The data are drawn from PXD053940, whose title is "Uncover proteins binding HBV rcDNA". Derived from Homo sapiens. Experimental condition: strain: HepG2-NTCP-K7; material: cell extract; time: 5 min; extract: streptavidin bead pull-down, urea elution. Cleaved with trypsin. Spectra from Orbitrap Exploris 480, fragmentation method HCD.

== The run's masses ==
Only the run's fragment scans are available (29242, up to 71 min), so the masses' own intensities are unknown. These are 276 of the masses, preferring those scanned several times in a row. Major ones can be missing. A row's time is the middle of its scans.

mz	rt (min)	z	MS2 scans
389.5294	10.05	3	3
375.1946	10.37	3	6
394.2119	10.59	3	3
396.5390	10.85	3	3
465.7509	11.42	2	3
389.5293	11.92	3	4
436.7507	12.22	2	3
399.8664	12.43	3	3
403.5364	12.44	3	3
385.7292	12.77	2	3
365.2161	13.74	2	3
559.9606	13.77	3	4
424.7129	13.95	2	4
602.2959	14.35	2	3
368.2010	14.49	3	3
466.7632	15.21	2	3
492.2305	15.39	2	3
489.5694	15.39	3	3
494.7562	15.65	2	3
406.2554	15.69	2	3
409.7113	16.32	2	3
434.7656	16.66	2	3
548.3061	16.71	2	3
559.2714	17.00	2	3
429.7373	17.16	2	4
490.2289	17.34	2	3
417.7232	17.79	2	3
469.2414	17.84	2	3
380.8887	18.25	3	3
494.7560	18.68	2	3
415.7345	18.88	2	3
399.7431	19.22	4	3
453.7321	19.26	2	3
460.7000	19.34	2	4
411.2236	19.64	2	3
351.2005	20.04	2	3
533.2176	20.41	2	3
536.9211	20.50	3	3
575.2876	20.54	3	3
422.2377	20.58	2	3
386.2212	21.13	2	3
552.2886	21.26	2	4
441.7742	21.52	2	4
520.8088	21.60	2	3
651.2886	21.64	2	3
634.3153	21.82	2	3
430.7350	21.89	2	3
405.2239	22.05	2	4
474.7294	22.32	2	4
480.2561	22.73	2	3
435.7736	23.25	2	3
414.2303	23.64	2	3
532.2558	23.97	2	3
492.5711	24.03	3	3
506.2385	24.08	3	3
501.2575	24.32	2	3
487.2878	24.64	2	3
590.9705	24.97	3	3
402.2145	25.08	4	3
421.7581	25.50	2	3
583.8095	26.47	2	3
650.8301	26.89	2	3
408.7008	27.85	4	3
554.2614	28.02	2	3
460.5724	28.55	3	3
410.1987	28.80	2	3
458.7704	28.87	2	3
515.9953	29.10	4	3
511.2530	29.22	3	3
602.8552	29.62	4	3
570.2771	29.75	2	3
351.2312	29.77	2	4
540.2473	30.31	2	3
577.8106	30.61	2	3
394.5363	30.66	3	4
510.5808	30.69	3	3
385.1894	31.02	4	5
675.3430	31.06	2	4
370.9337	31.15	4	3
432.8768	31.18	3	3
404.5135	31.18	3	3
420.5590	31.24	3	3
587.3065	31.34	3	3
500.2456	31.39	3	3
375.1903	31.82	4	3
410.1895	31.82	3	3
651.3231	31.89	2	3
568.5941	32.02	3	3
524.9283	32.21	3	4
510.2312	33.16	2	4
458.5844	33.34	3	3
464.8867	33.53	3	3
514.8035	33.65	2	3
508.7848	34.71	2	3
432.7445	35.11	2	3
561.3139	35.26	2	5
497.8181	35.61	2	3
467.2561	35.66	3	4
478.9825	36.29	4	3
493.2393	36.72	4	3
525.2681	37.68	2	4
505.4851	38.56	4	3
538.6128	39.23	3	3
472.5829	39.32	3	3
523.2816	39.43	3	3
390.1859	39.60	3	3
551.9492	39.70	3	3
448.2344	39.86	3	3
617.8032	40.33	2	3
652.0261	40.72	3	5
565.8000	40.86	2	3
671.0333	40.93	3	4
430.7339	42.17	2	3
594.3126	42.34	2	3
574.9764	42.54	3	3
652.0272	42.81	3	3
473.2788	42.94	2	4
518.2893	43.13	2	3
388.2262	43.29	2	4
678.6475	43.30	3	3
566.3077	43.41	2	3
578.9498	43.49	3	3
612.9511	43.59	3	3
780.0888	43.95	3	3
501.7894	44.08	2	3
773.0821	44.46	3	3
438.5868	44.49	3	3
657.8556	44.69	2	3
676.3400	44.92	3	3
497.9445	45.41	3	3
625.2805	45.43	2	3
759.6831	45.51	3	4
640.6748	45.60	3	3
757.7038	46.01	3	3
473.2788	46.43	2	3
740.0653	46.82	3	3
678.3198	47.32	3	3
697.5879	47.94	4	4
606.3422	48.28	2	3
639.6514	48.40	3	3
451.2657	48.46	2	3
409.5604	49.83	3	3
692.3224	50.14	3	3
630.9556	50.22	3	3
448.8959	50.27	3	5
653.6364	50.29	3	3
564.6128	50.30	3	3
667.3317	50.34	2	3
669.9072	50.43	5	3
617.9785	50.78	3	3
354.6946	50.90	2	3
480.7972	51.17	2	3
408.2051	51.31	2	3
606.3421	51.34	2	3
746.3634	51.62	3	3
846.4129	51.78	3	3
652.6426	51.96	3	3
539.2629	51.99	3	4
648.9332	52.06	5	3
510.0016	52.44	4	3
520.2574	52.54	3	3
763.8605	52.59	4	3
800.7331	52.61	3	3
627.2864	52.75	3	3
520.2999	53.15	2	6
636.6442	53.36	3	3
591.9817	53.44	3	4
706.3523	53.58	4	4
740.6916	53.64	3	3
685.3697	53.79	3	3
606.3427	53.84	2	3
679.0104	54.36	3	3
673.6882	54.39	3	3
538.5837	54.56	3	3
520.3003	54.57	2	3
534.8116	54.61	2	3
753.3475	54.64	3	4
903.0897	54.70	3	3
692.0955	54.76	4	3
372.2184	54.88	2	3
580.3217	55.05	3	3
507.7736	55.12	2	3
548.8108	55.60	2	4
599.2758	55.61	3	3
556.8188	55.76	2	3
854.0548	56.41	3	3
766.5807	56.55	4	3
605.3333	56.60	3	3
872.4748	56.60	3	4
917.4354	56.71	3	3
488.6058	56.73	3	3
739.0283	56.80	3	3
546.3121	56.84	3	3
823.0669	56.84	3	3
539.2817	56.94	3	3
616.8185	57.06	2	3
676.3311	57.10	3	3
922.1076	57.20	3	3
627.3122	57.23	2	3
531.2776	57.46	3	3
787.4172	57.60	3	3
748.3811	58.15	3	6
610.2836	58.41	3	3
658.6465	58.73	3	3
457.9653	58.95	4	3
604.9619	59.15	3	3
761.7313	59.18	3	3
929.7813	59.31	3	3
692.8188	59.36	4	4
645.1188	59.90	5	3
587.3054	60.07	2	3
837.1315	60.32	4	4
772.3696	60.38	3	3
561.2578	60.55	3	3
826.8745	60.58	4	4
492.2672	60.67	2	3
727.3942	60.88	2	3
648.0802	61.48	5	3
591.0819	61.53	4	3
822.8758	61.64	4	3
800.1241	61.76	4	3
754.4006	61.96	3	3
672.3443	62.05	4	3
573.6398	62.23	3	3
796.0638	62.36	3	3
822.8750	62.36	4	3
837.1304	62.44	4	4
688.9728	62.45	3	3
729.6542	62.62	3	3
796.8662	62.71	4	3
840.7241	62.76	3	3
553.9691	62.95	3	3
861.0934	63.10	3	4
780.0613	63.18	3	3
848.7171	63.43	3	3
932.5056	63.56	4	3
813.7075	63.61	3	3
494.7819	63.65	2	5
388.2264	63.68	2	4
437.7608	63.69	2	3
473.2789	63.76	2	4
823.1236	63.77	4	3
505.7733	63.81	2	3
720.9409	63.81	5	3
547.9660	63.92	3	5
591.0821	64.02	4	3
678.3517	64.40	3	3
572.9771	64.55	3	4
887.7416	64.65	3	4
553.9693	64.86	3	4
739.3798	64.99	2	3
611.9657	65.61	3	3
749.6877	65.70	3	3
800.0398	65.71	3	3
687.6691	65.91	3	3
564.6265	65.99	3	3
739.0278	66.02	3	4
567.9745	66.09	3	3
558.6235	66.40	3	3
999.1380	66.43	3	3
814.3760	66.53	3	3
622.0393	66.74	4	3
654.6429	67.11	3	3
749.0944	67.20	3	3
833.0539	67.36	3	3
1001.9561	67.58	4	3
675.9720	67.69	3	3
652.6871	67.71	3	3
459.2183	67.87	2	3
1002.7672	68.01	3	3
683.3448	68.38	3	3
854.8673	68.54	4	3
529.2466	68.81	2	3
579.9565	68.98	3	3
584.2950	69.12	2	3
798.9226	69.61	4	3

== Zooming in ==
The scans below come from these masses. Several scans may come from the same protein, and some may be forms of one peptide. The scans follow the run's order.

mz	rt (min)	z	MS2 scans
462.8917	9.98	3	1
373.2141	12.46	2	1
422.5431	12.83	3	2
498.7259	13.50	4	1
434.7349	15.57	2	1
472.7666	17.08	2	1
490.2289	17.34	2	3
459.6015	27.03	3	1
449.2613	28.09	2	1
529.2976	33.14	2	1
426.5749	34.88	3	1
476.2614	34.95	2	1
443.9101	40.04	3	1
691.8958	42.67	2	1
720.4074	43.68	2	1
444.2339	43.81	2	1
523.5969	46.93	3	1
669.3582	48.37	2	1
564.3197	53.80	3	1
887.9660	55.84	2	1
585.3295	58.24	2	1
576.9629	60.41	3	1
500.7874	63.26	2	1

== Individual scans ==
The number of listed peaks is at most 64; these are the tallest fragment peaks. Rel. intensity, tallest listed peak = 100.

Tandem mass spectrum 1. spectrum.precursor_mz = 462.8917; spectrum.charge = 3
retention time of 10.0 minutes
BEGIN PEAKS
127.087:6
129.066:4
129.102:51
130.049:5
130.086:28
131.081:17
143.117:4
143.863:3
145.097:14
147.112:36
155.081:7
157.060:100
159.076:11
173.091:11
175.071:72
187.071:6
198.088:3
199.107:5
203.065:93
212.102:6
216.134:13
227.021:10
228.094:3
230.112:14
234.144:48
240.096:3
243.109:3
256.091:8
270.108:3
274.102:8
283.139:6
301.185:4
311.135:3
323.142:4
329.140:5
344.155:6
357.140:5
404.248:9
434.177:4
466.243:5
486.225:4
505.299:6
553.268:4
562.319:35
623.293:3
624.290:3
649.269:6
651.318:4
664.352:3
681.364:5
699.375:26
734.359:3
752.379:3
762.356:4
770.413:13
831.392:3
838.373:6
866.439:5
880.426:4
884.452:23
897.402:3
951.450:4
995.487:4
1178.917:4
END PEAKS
Hits:
  SDATQNAHGTGISK: firm
Source protein: Forkhead box protein J3 (FOXJ3, Q9UPW0)
Fragment assignments: 203.065 b2, 175.071 a2, 129.102 y1-H2O, 234.144 y2, 147.112 y1, 562.319 y6, 130.086 y1-NH3, 699.375 y7, 884.452 y9, 131.081 GT-CO internal, 230.112 TQ internal, 145.097 AT-CO internal, 216.134 y2-H2O, 770.413 y8, 159.076 GT internal, 173.091 AT internal, 404.248 y4, 274.102 b3, 256.091 b3-H2O, 155.081 AT-H2O internal, 212.102 TQ-H2O internal, 187.071 DA internal, 505.299 y5, 344.155 TQN internal, 866.439 y9-H2O, 357.140 b4-H2O, 681.364 y7-H2O, 995.487 y10-NH3, 243.109 QN internal

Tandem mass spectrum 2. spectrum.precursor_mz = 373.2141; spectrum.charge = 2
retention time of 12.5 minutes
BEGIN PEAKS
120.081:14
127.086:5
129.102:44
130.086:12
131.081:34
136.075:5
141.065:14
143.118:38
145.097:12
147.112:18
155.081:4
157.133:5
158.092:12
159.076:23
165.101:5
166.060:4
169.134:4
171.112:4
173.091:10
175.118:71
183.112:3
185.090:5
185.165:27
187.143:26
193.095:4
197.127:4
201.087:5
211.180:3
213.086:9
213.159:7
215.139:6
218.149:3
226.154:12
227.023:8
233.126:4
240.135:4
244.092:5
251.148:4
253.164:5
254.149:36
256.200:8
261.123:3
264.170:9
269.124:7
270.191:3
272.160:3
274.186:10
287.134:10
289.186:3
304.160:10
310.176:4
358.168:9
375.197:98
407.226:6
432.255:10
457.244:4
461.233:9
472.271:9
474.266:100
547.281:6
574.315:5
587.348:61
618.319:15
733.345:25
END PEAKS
Hits:
  GTLVAER: good
Source protein: Coronin-1B (CORO1B, Q9BR76)
Fragment assignments: 474.266 y4, 375.197 y3, 175.118 y1, 587.348 y5, 143.118 VA-CO internal, 254.149 b3-H2O, 131.081 a2, 185.165 LV-CO internal, 187.143 TL-CO internal, 159.076 b2, 141.065 b2-H2O, 158.092 y1-NH3, 304.160 y2, 287.134 y2-NH3, 358.168 y3-NH3, 213.159 LV internal, 215.139 TL internal, 201.087 AE internal, 171.112 VA internal, 197.127 TL-H2O internal, 272.160 b3
Apparently also in the isolation window: ATLPDADKER (3+, m/z 372.53): 173.091 b2, 432.255 y3, 547.281 y4, 618.319 y5, 733.345 y6

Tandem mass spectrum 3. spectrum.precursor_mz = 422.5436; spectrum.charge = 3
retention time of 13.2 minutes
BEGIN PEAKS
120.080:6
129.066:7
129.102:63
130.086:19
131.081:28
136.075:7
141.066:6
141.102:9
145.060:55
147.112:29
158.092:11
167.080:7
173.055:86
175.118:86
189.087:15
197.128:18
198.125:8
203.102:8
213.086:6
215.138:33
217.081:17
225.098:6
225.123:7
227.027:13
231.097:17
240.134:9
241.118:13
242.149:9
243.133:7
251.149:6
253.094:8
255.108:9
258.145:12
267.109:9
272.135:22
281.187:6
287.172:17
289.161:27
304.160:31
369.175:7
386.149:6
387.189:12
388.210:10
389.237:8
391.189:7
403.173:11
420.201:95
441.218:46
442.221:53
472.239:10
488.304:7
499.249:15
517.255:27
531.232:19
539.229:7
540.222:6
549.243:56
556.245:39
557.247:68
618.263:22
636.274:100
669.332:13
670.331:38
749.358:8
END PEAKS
Hits:
  (+57.02)-TKTEISEMNR: tentative
  TK(+57.02)TEISEMNR: speculative
The doubt is over which residue is modified.
Source protein: Keratin, type II cytoskeletal 8 (KRT8, P05787) (or a close relative), if the peptide is right
Fragment assignments (best match): 636.274 y5, 420.201 y3, 175.118 y1, 549.243 y4, 131.081 a1, 289.161 y2, 517.255 b4, 618.263 y5-H2O, 272.135 y2-NH3, 531.232 y4-H2O, 287.172 b2, 499.249 b4-H2O, 158.092 y1-NH3, 403.173 y3-NH3, 749.358 y6

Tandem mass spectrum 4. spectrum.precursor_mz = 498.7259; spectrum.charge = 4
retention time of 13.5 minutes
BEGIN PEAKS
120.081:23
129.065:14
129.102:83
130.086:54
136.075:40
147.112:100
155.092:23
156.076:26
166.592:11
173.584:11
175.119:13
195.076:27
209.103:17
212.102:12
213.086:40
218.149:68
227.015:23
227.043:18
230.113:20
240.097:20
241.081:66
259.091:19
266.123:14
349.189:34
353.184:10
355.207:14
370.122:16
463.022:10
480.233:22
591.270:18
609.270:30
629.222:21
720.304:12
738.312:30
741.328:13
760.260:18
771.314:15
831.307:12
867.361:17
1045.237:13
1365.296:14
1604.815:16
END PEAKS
Hits: unassigned

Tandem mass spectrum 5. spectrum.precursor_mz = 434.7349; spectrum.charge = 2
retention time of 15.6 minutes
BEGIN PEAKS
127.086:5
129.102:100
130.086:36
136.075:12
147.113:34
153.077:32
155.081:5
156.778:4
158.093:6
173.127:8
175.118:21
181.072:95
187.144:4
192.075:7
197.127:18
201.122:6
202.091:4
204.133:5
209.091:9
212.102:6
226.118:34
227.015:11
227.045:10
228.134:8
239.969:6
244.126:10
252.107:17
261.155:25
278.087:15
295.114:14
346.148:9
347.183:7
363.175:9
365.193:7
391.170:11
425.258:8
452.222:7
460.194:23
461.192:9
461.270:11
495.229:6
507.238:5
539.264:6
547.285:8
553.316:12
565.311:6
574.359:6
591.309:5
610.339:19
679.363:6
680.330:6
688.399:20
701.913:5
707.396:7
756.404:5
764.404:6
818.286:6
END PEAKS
Hits:
  (+43.01)-HNLSLNK: good
Source protein: Forkhead box protein J3 (FOXJ3, Q9UPW0) (or a close relative)
Fragment assignments: 129.102 y1-H2O, 181.072 b1, 130.086 y1-NH3, 147.113 y1, 153.077 a1, 261.155 y2, 688.399 y6, 278.087 b2-NH3, 295.114 b2, 461.270 y4, 391.170 b3-NH3, 244.126 y2-NH3, 495.229 b4, 574.359 y5

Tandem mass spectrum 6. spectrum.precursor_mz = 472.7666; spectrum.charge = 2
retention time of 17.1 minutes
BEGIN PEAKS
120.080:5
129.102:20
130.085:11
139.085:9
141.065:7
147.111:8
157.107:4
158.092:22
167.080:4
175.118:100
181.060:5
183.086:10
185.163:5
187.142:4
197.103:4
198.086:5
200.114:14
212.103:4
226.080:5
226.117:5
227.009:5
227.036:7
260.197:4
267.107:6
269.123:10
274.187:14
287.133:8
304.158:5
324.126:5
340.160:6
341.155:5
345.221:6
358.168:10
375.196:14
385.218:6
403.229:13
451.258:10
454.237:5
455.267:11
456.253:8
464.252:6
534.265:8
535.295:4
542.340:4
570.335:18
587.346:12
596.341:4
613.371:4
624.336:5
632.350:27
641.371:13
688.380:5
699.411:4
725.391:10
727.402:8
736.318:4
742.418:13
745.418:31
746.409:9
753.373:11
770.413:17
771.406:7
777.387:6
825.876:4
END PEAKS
Relative to scan 2, the neutral mass is about 199.11 Da heavier. Shared peaks include scan 2's y1, y2, y3 and y5.
Hits:
  (+43.01)-RGTLVAER: good
Source protein: Coronin-1B (CORO1B, Q9BR76)
Fragment assignments: 175.118 y1, 745.418 y7, 158.092 y1-NH3, 570.335 b5, 770.413 b7, 375.196 y3, 200.114 b1, 742.418 a7, 641.371 b6, 587.346 y5, 358.168 y3-NH3, 727.402 y7-H2O, 287.133 y2-NH3, 456.253 y4-H2O, 464.252 prec-NH3++, 454.237 b4-NH3, 304.158 y2, 341.155 b3-NH3, 157.107 y1-H2O, 542.340 a5

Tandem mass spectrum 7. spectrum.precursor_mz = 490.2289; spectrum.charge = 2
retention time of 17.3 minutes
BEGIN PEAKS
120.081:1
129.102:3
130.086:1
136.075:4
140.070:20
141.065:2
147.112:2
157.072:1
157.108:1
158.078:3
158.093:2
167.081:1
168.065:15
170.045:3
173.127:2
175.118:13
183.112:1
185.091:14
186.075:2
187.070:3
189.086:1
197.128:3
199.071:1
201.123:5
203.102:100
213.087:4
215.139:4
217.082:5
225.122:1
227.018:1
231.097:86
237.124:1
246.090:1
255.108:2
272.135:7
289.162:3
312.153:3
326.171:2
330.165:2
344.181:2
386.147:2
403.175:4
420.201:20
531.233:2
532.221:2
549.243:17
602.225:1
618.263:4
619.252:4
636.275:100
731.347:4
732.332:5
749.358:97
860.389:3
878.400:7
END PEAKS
Hits:
  TEISEMNR: firm
Source protein: Keratin, type II cytoskeletal 8 (KRT8, P05787) (or a close relative)
Fragment assignments: 636.275 y5, 203.102 a2, 749.358 y6, 231.097 b2, 420.201 y3, 549.243 y4, 175.118 y1, 272.135 y2-NH3, 878.400 y7, 201.123 IS internal, 732.332 y6-NH3, 217.082 SE internal, 403.175 y3-NH3, 213.087 b2-H2O, 619.252 y5-NH3, 731.347 y6-H2O, 618.263 y5-H2O, 860.389 y7-H2O, 289.162 y2, 312.153 EIS-H2O internal, 173.127 IS-CO internal, 531.233 y4-H2O, 158.093 y1-NH3, 330.165 EIS internal, 344.181 b3, 326.171 b3-H2O, 532.221 y4-NH3, 246.090 MN internal, 183.112 IS-H2O internal, 189.086 SE-CO internal, 199.071 SE-H2O internal, 157.108 y1-H2O

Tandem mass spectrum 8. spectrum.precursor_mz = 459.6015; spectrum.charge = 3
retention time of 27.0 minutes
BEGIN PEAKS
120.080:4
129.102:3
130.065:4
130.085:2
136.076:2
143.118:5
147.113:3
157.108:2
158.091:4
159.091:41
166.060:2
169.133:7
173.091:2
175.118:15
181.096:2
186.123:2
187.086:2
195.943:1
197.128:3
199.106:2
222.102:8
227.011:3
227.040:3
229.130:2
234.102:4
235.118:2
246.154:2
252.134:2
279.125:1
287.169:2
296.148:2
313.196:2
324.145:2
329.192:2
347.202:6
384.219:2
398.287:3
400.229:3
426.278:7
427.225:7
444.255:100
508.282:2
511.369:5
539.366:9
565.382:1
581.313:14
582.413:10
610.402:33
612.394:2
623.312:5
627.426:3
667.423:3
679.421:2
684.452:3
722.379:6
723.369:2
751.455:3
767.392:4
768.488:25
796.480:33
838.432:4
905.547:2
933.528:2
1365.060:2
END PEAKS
Hits:
  RVGIIAWHPTAR: firm
Source protein: Coronin-1B (CORO1B, Q9BR76)
Fragment assignments: 444.255 y4, 159.091 W immonium, 610.402 b6, 796.480 b7, 768.488 a7, 175.118 y1, 581.313 y5, 539.366 b5, 427.225 y4-NH3, 426.278 b4, 347.202 y3, 511.369 a5, 767.392 y6, 120.080 b2-NH3++, 158.091 y1-NH3, 838.432 y7, 398.287 a4, 329.192 y3-H2O, 246.154 y2, 235.118 HP internal, 313.196 b3, 324.145 WH internal, 229.130 y2-NH3, 181.096 PT-H2O internal, 199.106 PT internal, 296.148 WH-CO internal, 157.108 y1-H2O, 173.091 TA internal

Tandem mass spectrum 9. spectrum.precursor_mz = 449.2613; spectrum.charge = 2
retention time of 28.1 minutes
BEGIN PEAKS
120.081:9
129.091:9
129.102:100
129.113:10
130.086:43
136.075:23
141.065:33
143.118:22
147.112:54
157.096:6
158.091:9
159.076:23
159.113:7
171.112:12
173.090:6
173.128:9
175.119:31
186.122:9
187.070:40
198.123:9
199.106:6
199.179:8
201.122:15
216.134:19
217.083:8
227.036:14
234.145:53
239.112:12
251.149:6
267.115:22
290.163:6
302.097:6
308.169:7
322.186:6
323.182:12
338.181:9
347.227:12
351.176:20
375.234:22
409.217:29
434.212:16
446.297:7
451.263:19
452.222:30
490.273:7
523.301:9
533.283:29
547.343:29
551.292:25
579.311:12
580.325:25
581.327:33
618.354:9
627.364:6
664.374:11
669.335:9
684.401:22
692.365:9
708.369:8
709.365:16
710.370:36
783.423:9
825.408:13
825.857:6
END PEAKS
Hits:
  (+43.01)-GLHTVLSK: good
Source protein: Mid1-interacting protein 1 (MID1IP1, Q9NPA3)
Fragment assignments: 129.102 y1-H2O, 147.112 y1, 234.145 y2, 130.086 y1-NH3, 452.222 b4, 533.283 b5-H2O, 547.343 y5, 551.292 b5, 684.401 y6, 351.176 b3, 451.263 LHTV internal, 216.134 y2-H2O, 434.212 b4-H2O, 323.182 a3, 347.227 y3, 664.374 b6, 186.122 a2, 338.181 HTV internal, 446.297 y4

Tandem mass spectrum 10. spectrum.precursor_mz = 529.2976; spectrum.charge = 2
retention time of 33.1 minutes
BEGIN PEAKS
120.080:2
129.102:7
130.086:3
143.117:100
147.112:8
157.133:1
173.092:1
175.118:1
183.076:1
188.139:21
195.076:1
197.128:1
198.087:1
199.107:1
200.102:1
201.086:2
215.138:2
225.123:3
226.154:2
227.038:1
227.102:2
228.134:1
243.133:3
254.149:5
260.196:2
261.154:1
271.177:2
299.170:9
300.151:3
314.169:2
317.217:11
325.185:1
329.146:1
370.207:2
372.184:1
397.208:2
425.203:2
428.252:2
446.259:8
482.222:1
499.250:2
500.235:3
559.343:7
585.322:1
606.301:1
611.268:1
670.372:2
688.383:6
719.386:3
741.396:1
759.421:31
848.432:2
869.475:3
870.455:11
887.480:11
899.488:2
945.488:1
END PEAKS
Hits:
  (+57.02)-LQAEIEGLK: good
Source protein: Keratin, type II cytoskeletal 8 (KRT8, P05787) (or a close relative)
Fragment assignments: 143.117 a1, 759.421 y7, 870.455 y8-NH3, 887.480 y8, 317.217 y3, 299.170 b2, 147.112 y1, 446.259 y4, 129.102 y1-H2O, 559.343 y5, 688.383 y6, 130.086 y1-NH3, 225.123 EI-H2O internal, 243.133 EI internal, 869.475 y8-H2O, 370.207 b3, 428.252 y4-H2O, 201.086 AE internal, 670.372 y6-H2O, 260.196 y2, 314.169 AEI internal, 499.250 b4, 215.138 EI-CO internal, 271.177 a2, 329.146 QAE internal, 173.092 AE-CO internal, 482.222 b4-NH3, 183.076 AE-H2O internal, 200.102 QA internal

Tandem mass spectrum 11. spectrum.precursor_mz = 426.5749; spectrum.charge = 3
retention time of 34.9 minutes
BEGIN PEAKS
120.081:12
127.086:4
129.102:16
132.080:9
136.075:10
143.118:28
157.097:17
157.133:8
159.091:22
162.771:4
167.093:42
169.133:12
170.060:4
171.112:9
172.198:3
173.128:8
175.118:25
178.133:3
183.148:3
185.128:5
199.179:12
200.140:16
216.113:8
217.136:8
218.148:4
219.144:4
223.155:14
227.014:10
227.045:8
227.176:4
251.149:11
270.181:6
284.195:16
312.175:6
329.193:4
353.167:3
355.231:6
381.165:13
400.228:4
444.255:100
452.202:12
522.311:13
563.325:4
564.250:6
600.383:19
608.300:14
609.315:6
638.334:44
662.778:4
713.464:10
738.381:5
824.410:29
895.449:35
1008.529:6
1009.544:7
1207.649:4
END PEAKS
Hits:
  VGIIAWH(+57.02)PTAR: good
Source protein: Coronin-1B (CORO1B, Q9BR76)
Fragment assignments: 444.255 y4, 638.334 y5, 895.449 y7, 824.410 y6, 143.118 GI-CO internal, 175.118 y1, 159.091 W immonium, 157.097 b2, 129.102 a2, 284.195 GII internal, 381.165 WH(+57.02) internal, 199.179 II-CO internal, 452.202 AWH(+57.02) internal, 171.112 GI internal, 157.133 IA-CO internal, 1008.529 y8, 355.231 GIIA internal, 270.181 b3, 185.128 IA internal, 329.193 y3-H2O, 227.176 II internal

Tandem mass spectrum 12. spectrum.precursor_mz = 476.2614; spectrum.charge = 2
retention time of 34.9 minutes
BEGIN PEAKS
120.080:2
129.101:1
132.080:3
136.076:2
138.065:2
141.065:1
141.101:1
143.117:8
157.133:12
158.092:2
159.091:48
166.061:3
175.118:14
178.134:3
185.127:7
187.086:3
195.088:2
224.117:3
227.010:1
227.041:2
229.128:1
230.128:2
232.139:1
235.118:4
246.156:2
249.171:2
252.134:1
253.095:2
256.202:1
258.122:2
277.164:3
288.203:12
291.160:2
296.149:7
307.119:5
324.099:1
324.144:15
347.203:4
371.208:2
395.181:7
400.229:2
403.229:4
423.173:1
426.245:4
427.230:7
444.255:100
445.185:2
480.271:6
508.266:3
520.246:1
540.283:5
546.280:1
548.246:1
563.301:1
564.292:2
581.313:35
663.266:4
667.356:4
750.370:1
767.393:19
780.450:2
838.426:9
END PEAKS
Against scan 8, this peptide measures about 425.27 Da lighter. The peaks in common include that scan's y1, y2, y3, y4, y5, y6 and y7. Moved by the same mass: scan 8's b6 to 185.127 (b2 here), b7 to 371.208 (b3 here).
Hits:
  IAWHPTAR: firm
Source protein: Coronin-1B (CORO1B, Q9BR76)
Fragment assignments: 444.255 y4, 159.091 W immonium, 581.313 y5, 767.393 y6, 324.144 WH internal, 175.118 y1, 157.133 a2, 838.426 y7, 395.181 AWH internal, 427.230 y4-NH3, 185.127 b2, 296.149 WH-CO internal, 480.271 a4, 426.245 y4-H2O, 235.118 HP internal, 347.203 y3, 508.266 b4, 291.160 y5++, 230.128 AW-CO internal, 564.292 y5-NH3, 258.122 AW internal, 371.208 b3, 158.092 y1-NH3, 246.156 y2, 229.128 y2-NH3, 563.301 y5-H2O, 750.370 y6-NH3

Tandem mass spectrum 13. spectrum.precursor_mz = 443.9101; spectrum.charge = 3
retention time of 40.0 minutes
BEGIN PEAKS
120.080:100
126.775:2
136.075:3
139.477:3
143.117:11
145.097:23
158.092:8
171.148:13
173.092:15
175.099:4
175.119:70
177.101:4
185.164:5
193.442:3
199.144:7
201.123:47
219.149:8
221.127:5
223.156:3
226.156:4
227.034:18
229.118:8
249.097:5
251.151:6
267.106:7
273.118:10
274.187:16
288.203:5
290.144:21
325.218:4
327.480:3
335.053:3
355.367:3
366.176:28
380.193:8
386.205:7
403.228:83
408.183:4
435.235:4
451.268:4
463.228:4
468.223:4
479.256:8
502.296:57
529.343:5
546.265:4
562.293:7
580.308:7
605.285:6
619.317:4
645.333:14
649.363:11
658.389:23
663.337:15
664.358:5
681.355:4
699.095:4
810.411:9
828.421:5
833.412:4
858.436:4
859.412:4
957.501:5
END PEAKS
Hits:
  VEHLTTFVLDR: firm
Source protein: Epidermal growth factor receptor kinase substrate 8 (EPS8, Q12929)
Fragment assignments: 120.080 F immonium, 403.228 y3, 175.119 y1, 502.296 y4, 201.123 a2, 366.176 b3, 290.144 y2, 663.337 b6-H2O, 649.363 y5, 273.118 y2-NH3, 810.411 b7-H2O, 229.118 b2, 380.193 EHL internal, 479.256 b4, 158.092 y1-NH3, 267.106 EH internal, 386.205 y3-NH3, 580.308 b5, 562.293 b5-H2O, 251.151 HL internal, 249.097 EH-H2O internal, 828.421 b7, 451.268 a4, 681.355 b6, 223.156 HL-CO internal

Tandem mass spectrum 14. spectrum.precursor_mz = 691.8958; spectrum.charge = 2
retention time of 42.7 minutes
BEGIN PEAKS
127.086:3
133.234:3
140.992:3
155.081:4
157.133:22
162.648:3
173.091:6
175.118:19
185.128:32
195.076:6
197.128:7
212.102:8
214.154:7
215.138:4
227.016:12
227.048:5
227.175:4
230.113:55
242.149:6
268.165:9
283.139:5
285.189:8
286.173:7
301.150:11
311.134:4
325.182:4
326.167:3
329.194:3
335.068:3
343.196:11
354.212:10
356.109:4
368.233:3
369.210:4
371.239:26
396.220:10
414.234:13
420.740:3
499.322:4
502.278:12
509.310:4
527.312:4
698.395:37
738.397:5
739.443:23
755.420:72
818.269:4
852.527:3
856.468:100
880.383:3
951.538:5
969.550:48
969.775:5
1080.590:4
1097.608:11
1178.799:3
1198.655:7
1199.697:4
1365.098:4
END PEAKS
Hits:
  LATQLTGPVMPVR: firm
Source protein: Large ribosomal subunit protein eL13 (RPL13, P26373)
Fragment assignments: 856.468 y8, 755.420 y7, 230.113 TQ internal, 969.550 y9, 698.395 y6, 185.128 b2, 371.239 y3, 157.133 a2, 175.118 y1, 414.234 b4, 502.278 y4, 343.196 TQL internal, 301.150 ATQ internal, 1097.608 y10, 354.212 y3-NH3, 396.220 b4-H2O, 268.165 b3-H2O, 212.102 TQ-H2O internal, 286.173 b3, 1198.655 y11, 197.128 PV internal, 214.154 QL-CO internal, 242.149 QL internal, 173.091 AT internal, 283.139 ATQ-H2O internal, 951.538 y9-H2O, 738.397 y7-NH3, 155.081 GP internal, 527.312 b5, 499.322 a5, 509.310 b5-H2O, 215.138 LT internal, 1080.590 y10-NH3, 369.210 LTGP internal, 127.086 GP-CO internal

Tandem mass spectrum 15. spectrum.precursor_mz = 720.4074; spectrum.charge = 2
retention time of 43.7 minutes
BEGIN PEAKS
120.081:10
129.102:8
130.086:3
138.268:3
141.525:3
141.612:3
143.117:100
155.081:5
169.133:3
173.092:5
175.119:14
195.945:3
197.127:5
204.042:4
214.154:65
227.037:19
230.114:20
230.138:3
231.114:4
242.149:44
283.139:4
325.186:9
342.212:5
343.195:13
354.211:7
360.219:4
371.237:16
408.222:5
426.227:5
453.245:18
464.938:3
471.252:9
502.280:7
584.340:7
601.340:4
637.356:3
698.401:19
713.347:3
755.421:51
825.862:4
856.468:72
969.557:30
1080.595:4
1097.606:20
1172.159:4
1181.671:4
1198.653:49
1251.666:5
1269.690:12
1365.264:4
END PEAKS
Against scan 14, this peptide measures about 57.02 Da heavier. The peaks in common include scan 14's y3, y4, y6, y7, y8, y9, y10 and y11. Moved by the same mass: scan 14's b2 to 242.149, b3 to 343.195, b4 to 471.252, b5 to 584.340.
Hits:
  (+57.02)-LATQLTGPVMPVR: good
Source protein: Large ribosomal subunit protein eL13 (RPL13, P26373)
Fragment assignments: 143.117 a1, 856.468 y8, 214.154 a2, 755.421 y7, 1198.653 y11, 242.149 b2, 969.557 y9, 1097.606 y10, 230.114 TQ internal, 698.401 y6, 453.245 b4-H2O, 371.237 y3, 175.119 y1, 343.195 b3, 1269.690 y12, 325.186 b3-H2O, 471.252 b4, 354.211 y3-NH3, 502.280 y4, 584.340 b5, 1251.666 y12-H2O, 173.092 AT internal, 155.081 GP internal, 197.127 PV internal, 231.114 VM internal, 1080.595 y10-NH3, 601.340 y5, 169.133 PV-CO internal

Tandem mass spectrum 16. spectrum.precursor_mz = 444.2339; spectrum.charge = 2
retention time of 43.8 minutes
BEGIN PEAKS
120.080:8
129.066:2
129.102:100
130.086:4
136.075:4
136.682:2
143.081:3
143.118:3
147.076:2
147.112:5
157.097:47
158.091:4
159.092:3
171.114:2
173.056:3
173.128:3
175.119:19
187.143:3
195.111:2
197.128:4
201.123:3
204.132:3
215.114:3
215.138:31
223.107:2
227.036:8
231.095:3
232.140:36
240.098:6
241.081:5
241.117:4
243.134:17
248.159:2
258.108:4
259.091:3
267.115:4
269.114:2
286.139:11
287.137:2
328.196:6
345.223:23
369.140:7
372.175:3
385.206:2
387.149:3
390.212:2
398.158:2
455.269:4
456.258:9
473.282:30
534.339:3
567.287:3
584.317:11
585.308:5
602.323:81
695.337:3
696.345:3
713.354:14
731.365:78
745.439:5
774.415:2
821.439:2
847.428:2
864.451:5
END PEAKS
Hits:
  (+43.01)-LEEQLGR: good
Source protein: Coronin-1B (CORO1B, Q9BR76)
Fragment assignments: 129.102 a1, 602.323 y5, 731.365 y6, 157.097 b1, 232.140 y2, 473.282 y4, 345.223 y3, 175.119 y1, 584.317 y5-H2O, 286.139 b2, 456.258 y4-NH3, 369.140 EEQ-H2O internal, 240.098 EQ-H2O internal, 328.196 y3-NH3, 241.081 EE-H2O internal, 158.091 y1-NH3, 455.269 y4-H2O, 258.108 EQ internal, 259.091 EE internal, 215.114 y2-NH3, 695.337 b6-H2O, 143.118 LG-CO internal, 231.095 EE-CO internal, 387.149 EEQ internal, 171.114 LG internal

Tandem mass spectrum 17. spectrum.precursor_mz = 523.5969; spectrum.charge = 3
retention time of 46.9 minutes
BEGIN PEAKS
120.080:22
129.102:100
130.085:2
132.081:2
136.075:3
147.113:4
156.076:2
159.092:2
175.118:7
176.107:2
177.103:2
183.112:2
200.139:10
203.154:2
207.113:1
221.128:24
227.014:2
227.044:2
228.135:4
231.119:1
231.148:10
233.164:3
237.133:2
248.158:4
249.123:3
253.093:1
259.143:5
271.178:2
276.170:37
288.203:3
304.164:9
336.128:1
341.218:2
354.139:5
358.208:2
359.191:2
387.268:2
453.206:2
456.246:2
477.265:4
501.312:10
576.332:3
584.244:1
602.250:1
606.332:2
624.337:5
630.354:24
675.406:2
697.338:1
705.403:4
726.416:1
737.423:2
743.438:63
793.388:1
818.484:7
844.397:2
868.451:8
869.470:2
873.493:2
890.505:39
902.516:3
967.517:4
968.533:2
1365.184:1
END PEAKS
Hits:
  TFTDHVMLFTQTK: firm
Source protein: Probable ATP-dependent RNA helicase DDX27 (DDX27, Q96GQ7)
Fragment assignments: 129.102 y1-H2O, 221.128 a2, 120.080 F immonium, 868.451 y7, 624.337 y5, 147.113 y1, 248.158 y2, 477.265 y4, 967.517 y8, 249.123 b2, 606.332 y5-H2O, 130.085 y1-NH3, 737.423 y6, 358.208 y3-H2O, 359.191 y3-NH3, 584.244 b5-H2O, 602.250 b5

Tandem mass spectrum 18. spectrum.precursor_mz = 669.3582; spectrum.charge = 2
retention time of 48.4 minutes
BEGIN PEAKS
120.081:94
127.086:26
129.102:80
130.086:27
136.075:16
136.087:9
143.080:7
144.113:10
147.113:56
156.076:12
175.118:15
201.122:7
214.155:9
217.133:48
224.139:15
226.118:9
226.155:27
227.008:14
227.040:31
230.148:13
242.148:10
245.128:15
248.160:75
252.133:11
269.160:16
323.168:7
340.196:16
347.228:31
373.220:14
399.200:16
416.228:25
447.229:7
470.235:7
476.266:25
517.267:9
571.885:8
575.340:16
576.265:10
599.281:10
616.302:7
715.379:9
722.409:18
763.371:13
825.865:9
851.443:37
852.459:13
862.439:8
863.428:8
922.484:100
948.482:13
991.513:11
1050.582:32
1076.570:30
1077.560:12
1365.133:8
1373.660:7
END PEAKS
Hits:
  (+43.01)-FPKAEFVEVTK: good
Source protein: Albumin (ALB, P02769, Bos taurus), a common contaminant
Fragment assignments: 922.484 y8, 120.081 F immonium, 129.102 y1-H2O, 248.160 y2, 147.113 y1, 851.443 y7, 1050.582 y9, 347.228 y3, 130.086 y1-NH3, 226.155 PK internal, 416.228 b3, 476.266 y4, 722.409 y6, 575.340 y5, 399.200 b3-NH3, 230.148 y2-H2O, 763.371 b6, 599.281 b5-NH3, 862.439 b7, 470.235 b4-NH3, 616.302 b5, 201.122 VT internal

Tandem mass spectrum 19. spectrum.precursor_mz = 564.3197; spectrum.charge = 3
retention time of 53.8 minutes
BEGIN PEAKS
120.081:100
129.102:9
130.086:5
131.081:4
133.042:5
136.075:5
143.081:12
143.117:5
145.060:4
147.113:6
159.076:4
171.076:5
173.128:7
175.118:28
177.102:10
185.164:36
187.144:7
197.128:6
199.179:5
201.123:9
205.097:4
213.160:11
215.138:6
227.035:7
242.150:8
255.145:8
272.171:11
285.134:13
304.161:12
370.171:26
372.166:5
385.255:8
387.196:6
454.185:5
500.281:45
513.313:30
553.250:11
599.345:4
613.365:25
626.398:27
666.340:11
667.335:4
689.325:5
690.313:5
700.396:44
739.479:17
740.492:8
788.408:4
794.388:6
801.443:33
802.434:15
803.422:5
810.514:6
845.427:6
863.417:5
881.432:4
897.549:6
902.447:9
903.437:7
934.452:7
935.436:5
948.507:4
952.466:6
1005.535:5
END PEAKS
Hits:
  C(+57.02)GVHVLQSALLQLPR: firm
Source protein: Nucleolar protein 9 (NOP9, Q86U38)
Fragment assignments: 513.313 y4, 175.118 y1, 626.398 y5, 739.479 y6, 666.340 b6, 272.171 y2, 553.250 b5, 385.255 y3, 255.145 y2-NH3, 934.452 b9-H2O, 952.466 b9, 810.514 y7, 897.549 y8, 794.388 b7, 454.185 b4, 863.417 b8-H2O, 935.436 b9-NH3, 133.042 a1, 881.432 b8

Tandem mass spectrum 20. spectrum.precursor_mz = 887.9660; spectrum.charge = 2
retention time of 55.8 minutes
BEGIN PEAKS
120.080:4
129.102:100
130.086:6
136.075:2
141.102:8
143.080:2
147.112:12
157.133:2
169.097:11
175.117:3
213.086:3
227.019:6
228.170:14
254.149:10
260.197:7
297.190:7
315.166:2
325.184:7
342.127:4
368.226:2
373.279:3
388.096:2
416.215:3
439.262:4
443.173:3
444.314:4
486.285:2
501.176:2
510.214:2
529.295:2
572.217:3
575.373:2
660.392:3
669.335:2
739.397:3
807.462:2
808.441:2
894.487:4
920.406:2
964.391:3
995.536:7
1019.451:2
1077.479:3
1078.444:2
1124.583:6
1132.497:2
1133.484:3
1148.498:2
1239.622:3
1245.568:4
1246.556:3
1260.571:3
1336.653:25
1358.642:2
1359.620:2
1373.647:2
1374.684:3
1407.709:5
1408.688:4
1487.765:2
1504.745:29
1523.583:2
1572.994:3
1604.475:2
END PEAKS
Hits:
  (+43.01)-VKPAPDETSFSEALLK: good
  VK(+43.01)PAPDETSFSEALLK: speculative
The doubt is over which residue is modified.
Source protein: Interleukin enhancer-binding factor 2 (ILF2, Q12905)
Fragment assignments (best match): 129.102 y1-H2O, 1504.745 y14, 1336.653 y12, 147.112 y1, 254.149 b2-NH3, 260.197 y2, 297.190 KPA internal, 995.536 y9, 130.086 y1-NH3, 1124.583 y10, 1407.709 y13, 342.127 PDE internal, 444.314 y4, 120.080 F immonium, 894.487 y8, 439.262 b4, 660.392 y6, 1239.622 y11, 443.173 PDET internal, 373.279 y3, 368.226 b3, 510.214 PAPDE internal, 807.462 y7, 143.080 b1

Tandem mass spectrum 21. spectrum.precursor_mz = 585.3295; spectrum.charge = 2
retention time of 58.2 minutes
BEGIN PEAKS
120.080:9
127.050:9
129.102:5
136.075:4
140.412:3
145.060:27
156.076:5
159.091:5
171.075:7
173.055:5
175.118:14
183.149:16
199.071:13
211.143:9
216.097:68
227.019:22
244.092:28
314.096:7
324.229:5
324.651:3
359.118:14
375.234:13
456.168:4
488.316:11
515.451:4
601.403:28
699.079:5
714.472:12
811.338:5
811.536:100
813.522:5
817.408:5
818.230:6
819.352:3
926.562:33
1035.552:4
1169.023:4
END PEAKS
Hits:
  (+57.02)-DADPILISLR: good
Source protein: Coronin-1B (CORO1B, Q9BR76)
Fragment assignments: 811.536 y7, 216.097 a2, 926.562 y8, 601.403 y5, 244.092 b2, 145.060 a1, 183.149 PI-CO internal, 359.118 b3, 175.118 y1, 375.234 y3, 488.316 y4, 211.143 PI internal, 324.229 PIL internal, 173.055 b1, 456.168 b4

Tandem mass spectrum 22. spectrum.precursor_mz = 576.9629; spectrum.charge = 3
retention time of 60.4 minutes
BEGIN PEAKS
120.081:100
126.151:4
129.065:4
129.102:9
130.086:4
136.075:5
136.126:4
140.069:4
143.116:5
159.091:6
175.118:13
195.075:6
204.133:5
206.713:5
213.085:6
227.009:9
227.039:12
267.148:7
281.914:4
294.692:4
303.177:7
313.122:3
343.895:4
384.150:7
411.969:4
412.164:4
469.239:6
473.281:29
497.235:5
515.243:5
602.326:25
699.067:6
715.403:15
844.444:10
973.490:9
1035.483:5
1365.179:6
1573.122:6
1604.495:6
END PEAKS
Hits:
  ETNGLLQEELEGLQR: firm
Source protein: Mitotic spindle assembly checkpoint protein MAD1 (MAD1L1, Q9Y6D9)
Fragment assignments: 473.281 y4, 602.326 y5, 715.403 y6, 175.118 y1, 844.444 y7, 973.490 y8, 303.177 y2, 384.150 b4-H2O, 213.085 b2-H2O, 497.235 b5-H2O, 515.243 b5

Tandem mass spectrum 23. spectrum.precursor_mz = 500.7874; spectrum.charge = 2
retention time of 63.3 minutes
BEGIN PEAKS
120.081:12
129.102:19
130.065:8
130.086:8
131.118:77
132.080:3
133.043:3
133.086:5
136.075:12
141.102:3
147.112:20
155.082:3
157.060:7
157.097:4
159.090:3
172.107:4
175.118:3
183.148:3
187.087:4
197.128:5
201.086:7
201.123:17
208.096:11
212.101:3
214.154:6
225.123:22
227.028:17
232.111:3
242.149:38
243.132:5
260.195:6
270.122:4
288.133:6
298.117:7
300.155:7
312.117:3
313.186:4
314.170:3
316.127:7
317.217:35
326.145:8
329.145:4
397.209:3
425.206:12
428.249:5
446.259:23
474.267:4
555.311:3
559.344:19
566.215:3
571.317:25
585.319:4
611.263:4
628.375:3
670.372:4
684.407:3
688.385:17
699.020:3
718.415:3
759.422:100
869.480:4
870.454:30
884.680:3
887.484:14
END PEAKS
Relative to scan 10, the neutral mass is about 57.02 Da lighter. Shared peaks include that scan's y1, y2, y3, y4, y5, y6, y7 and y8. Shifted by that mass: scan 10's b2 to 242.149, b3 to 313.186.
Hits:
  LQAEIEGLK: firm
Source protein: Keratin, type II cytoskeletal 8 (KRT8, P05787) (or a close relative)
Fragment assignments: 759.422 y7, 242.149 b2, 317.217 y3, 870.454 y8-NH3, 446.259 y4, 225.123 b2-NH3, 147.112 y1, 559.344 y5, 129.102 y1-H2O, 688.385 y6, 887.484 y8, 425.206 b4-NH3, 130.086 y1-NH3, 300.155 IEG internal, 201.086 AE internal, 214.154 a2, 260.195 y2, 428.249 y4-H2O, 243.132 EI internal, 670.372 y6-H2O, 313.186 b3, 329.145 QAE internal, 314.170 AEI internal, 555.311 b5

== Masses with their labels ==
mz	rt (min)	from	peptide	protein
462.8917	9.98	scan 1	SDATQNAHGTGISK	FOXJ3
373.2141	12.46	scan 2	GTLVAER	CORO1B
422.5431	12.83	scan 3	(+57.02)-TKTEISEMNR (uncertain)	KRT8 (or a close relative), if the peptide is right
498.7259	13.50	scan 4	no label	-
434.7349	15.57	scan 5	(+43.01)-HNLSLNK	FOXJ3 (or a close relative)
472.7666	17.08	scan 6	(+43.01)-RGTLVAER	CORO1B
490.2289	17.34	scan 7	TEISEMNR	KRT8 (or a close relative)
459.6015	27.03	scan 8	RVGIIAWHPTAR	CORO1B
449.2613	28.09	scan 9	(+43.01)-GLHTVLSK	MID1IP1
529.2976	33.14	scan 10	(+57.02)-LQAEIEGLK	KRT8 (or a close relative)
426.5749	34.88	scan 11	VGIIAWH(+57.02)PTAR	CORO1B
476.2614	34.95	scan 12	IAWHPTAR	CORO1B
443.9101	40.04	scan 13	VEHLTTFVLDR	EPS8
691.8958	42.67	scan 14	LATQLTGPVMPVR	RPL13
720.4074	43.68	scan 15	(+57.02)-LATQLTGPVMPVR	RPL13
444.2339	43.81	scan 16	(+43.01)-LEEQLGR	CORO1B
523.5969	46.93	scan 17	TFTDHVMLFTQTK	DDX27
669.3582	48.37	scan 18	(+43.01)-FPKAEFVEVTK	ALB of Bos taurus, a contaminant
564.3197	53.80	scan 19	C(+57.02)GVHVLQSALLQLPR	NOP9
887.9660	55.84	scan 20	(+43.01)-VKPAPDETSFSEALLK (site uncertain)	ILF2
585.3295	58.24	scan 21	(+57.02)-DADPILISLR	CORO1B
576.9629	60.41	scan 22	ETNGLLQEELEGLQR	MAD1L1
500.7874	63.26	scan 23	LQAEIEGLK	KRT8 (or a close relative)

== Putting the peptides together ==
- Scans 1 and 5: 2 peptides of Forkhead box protein J3 (FOXJ3, Q9UPW0). These scans cover residues 42-55 and 128-134 of its 622 residues. 1 of the peptides could also come from a close relative.
- Scans 2, 6, 8, 11, 12, 16 and 21: 7 peptides of Coronin-1B (CORO1B, Q9BR76). These scans cover residues 134-145, 207-214, 384-393 and 477-483 of its 489 residues.
- Scans 7, 10 and 23: 2 peptides of Keratin, type II cytoskeletal 8 (KRT8, P05787). These scans cover residues 305-312 and 317-325 of its 483 residues. Scan 3 may belong here too.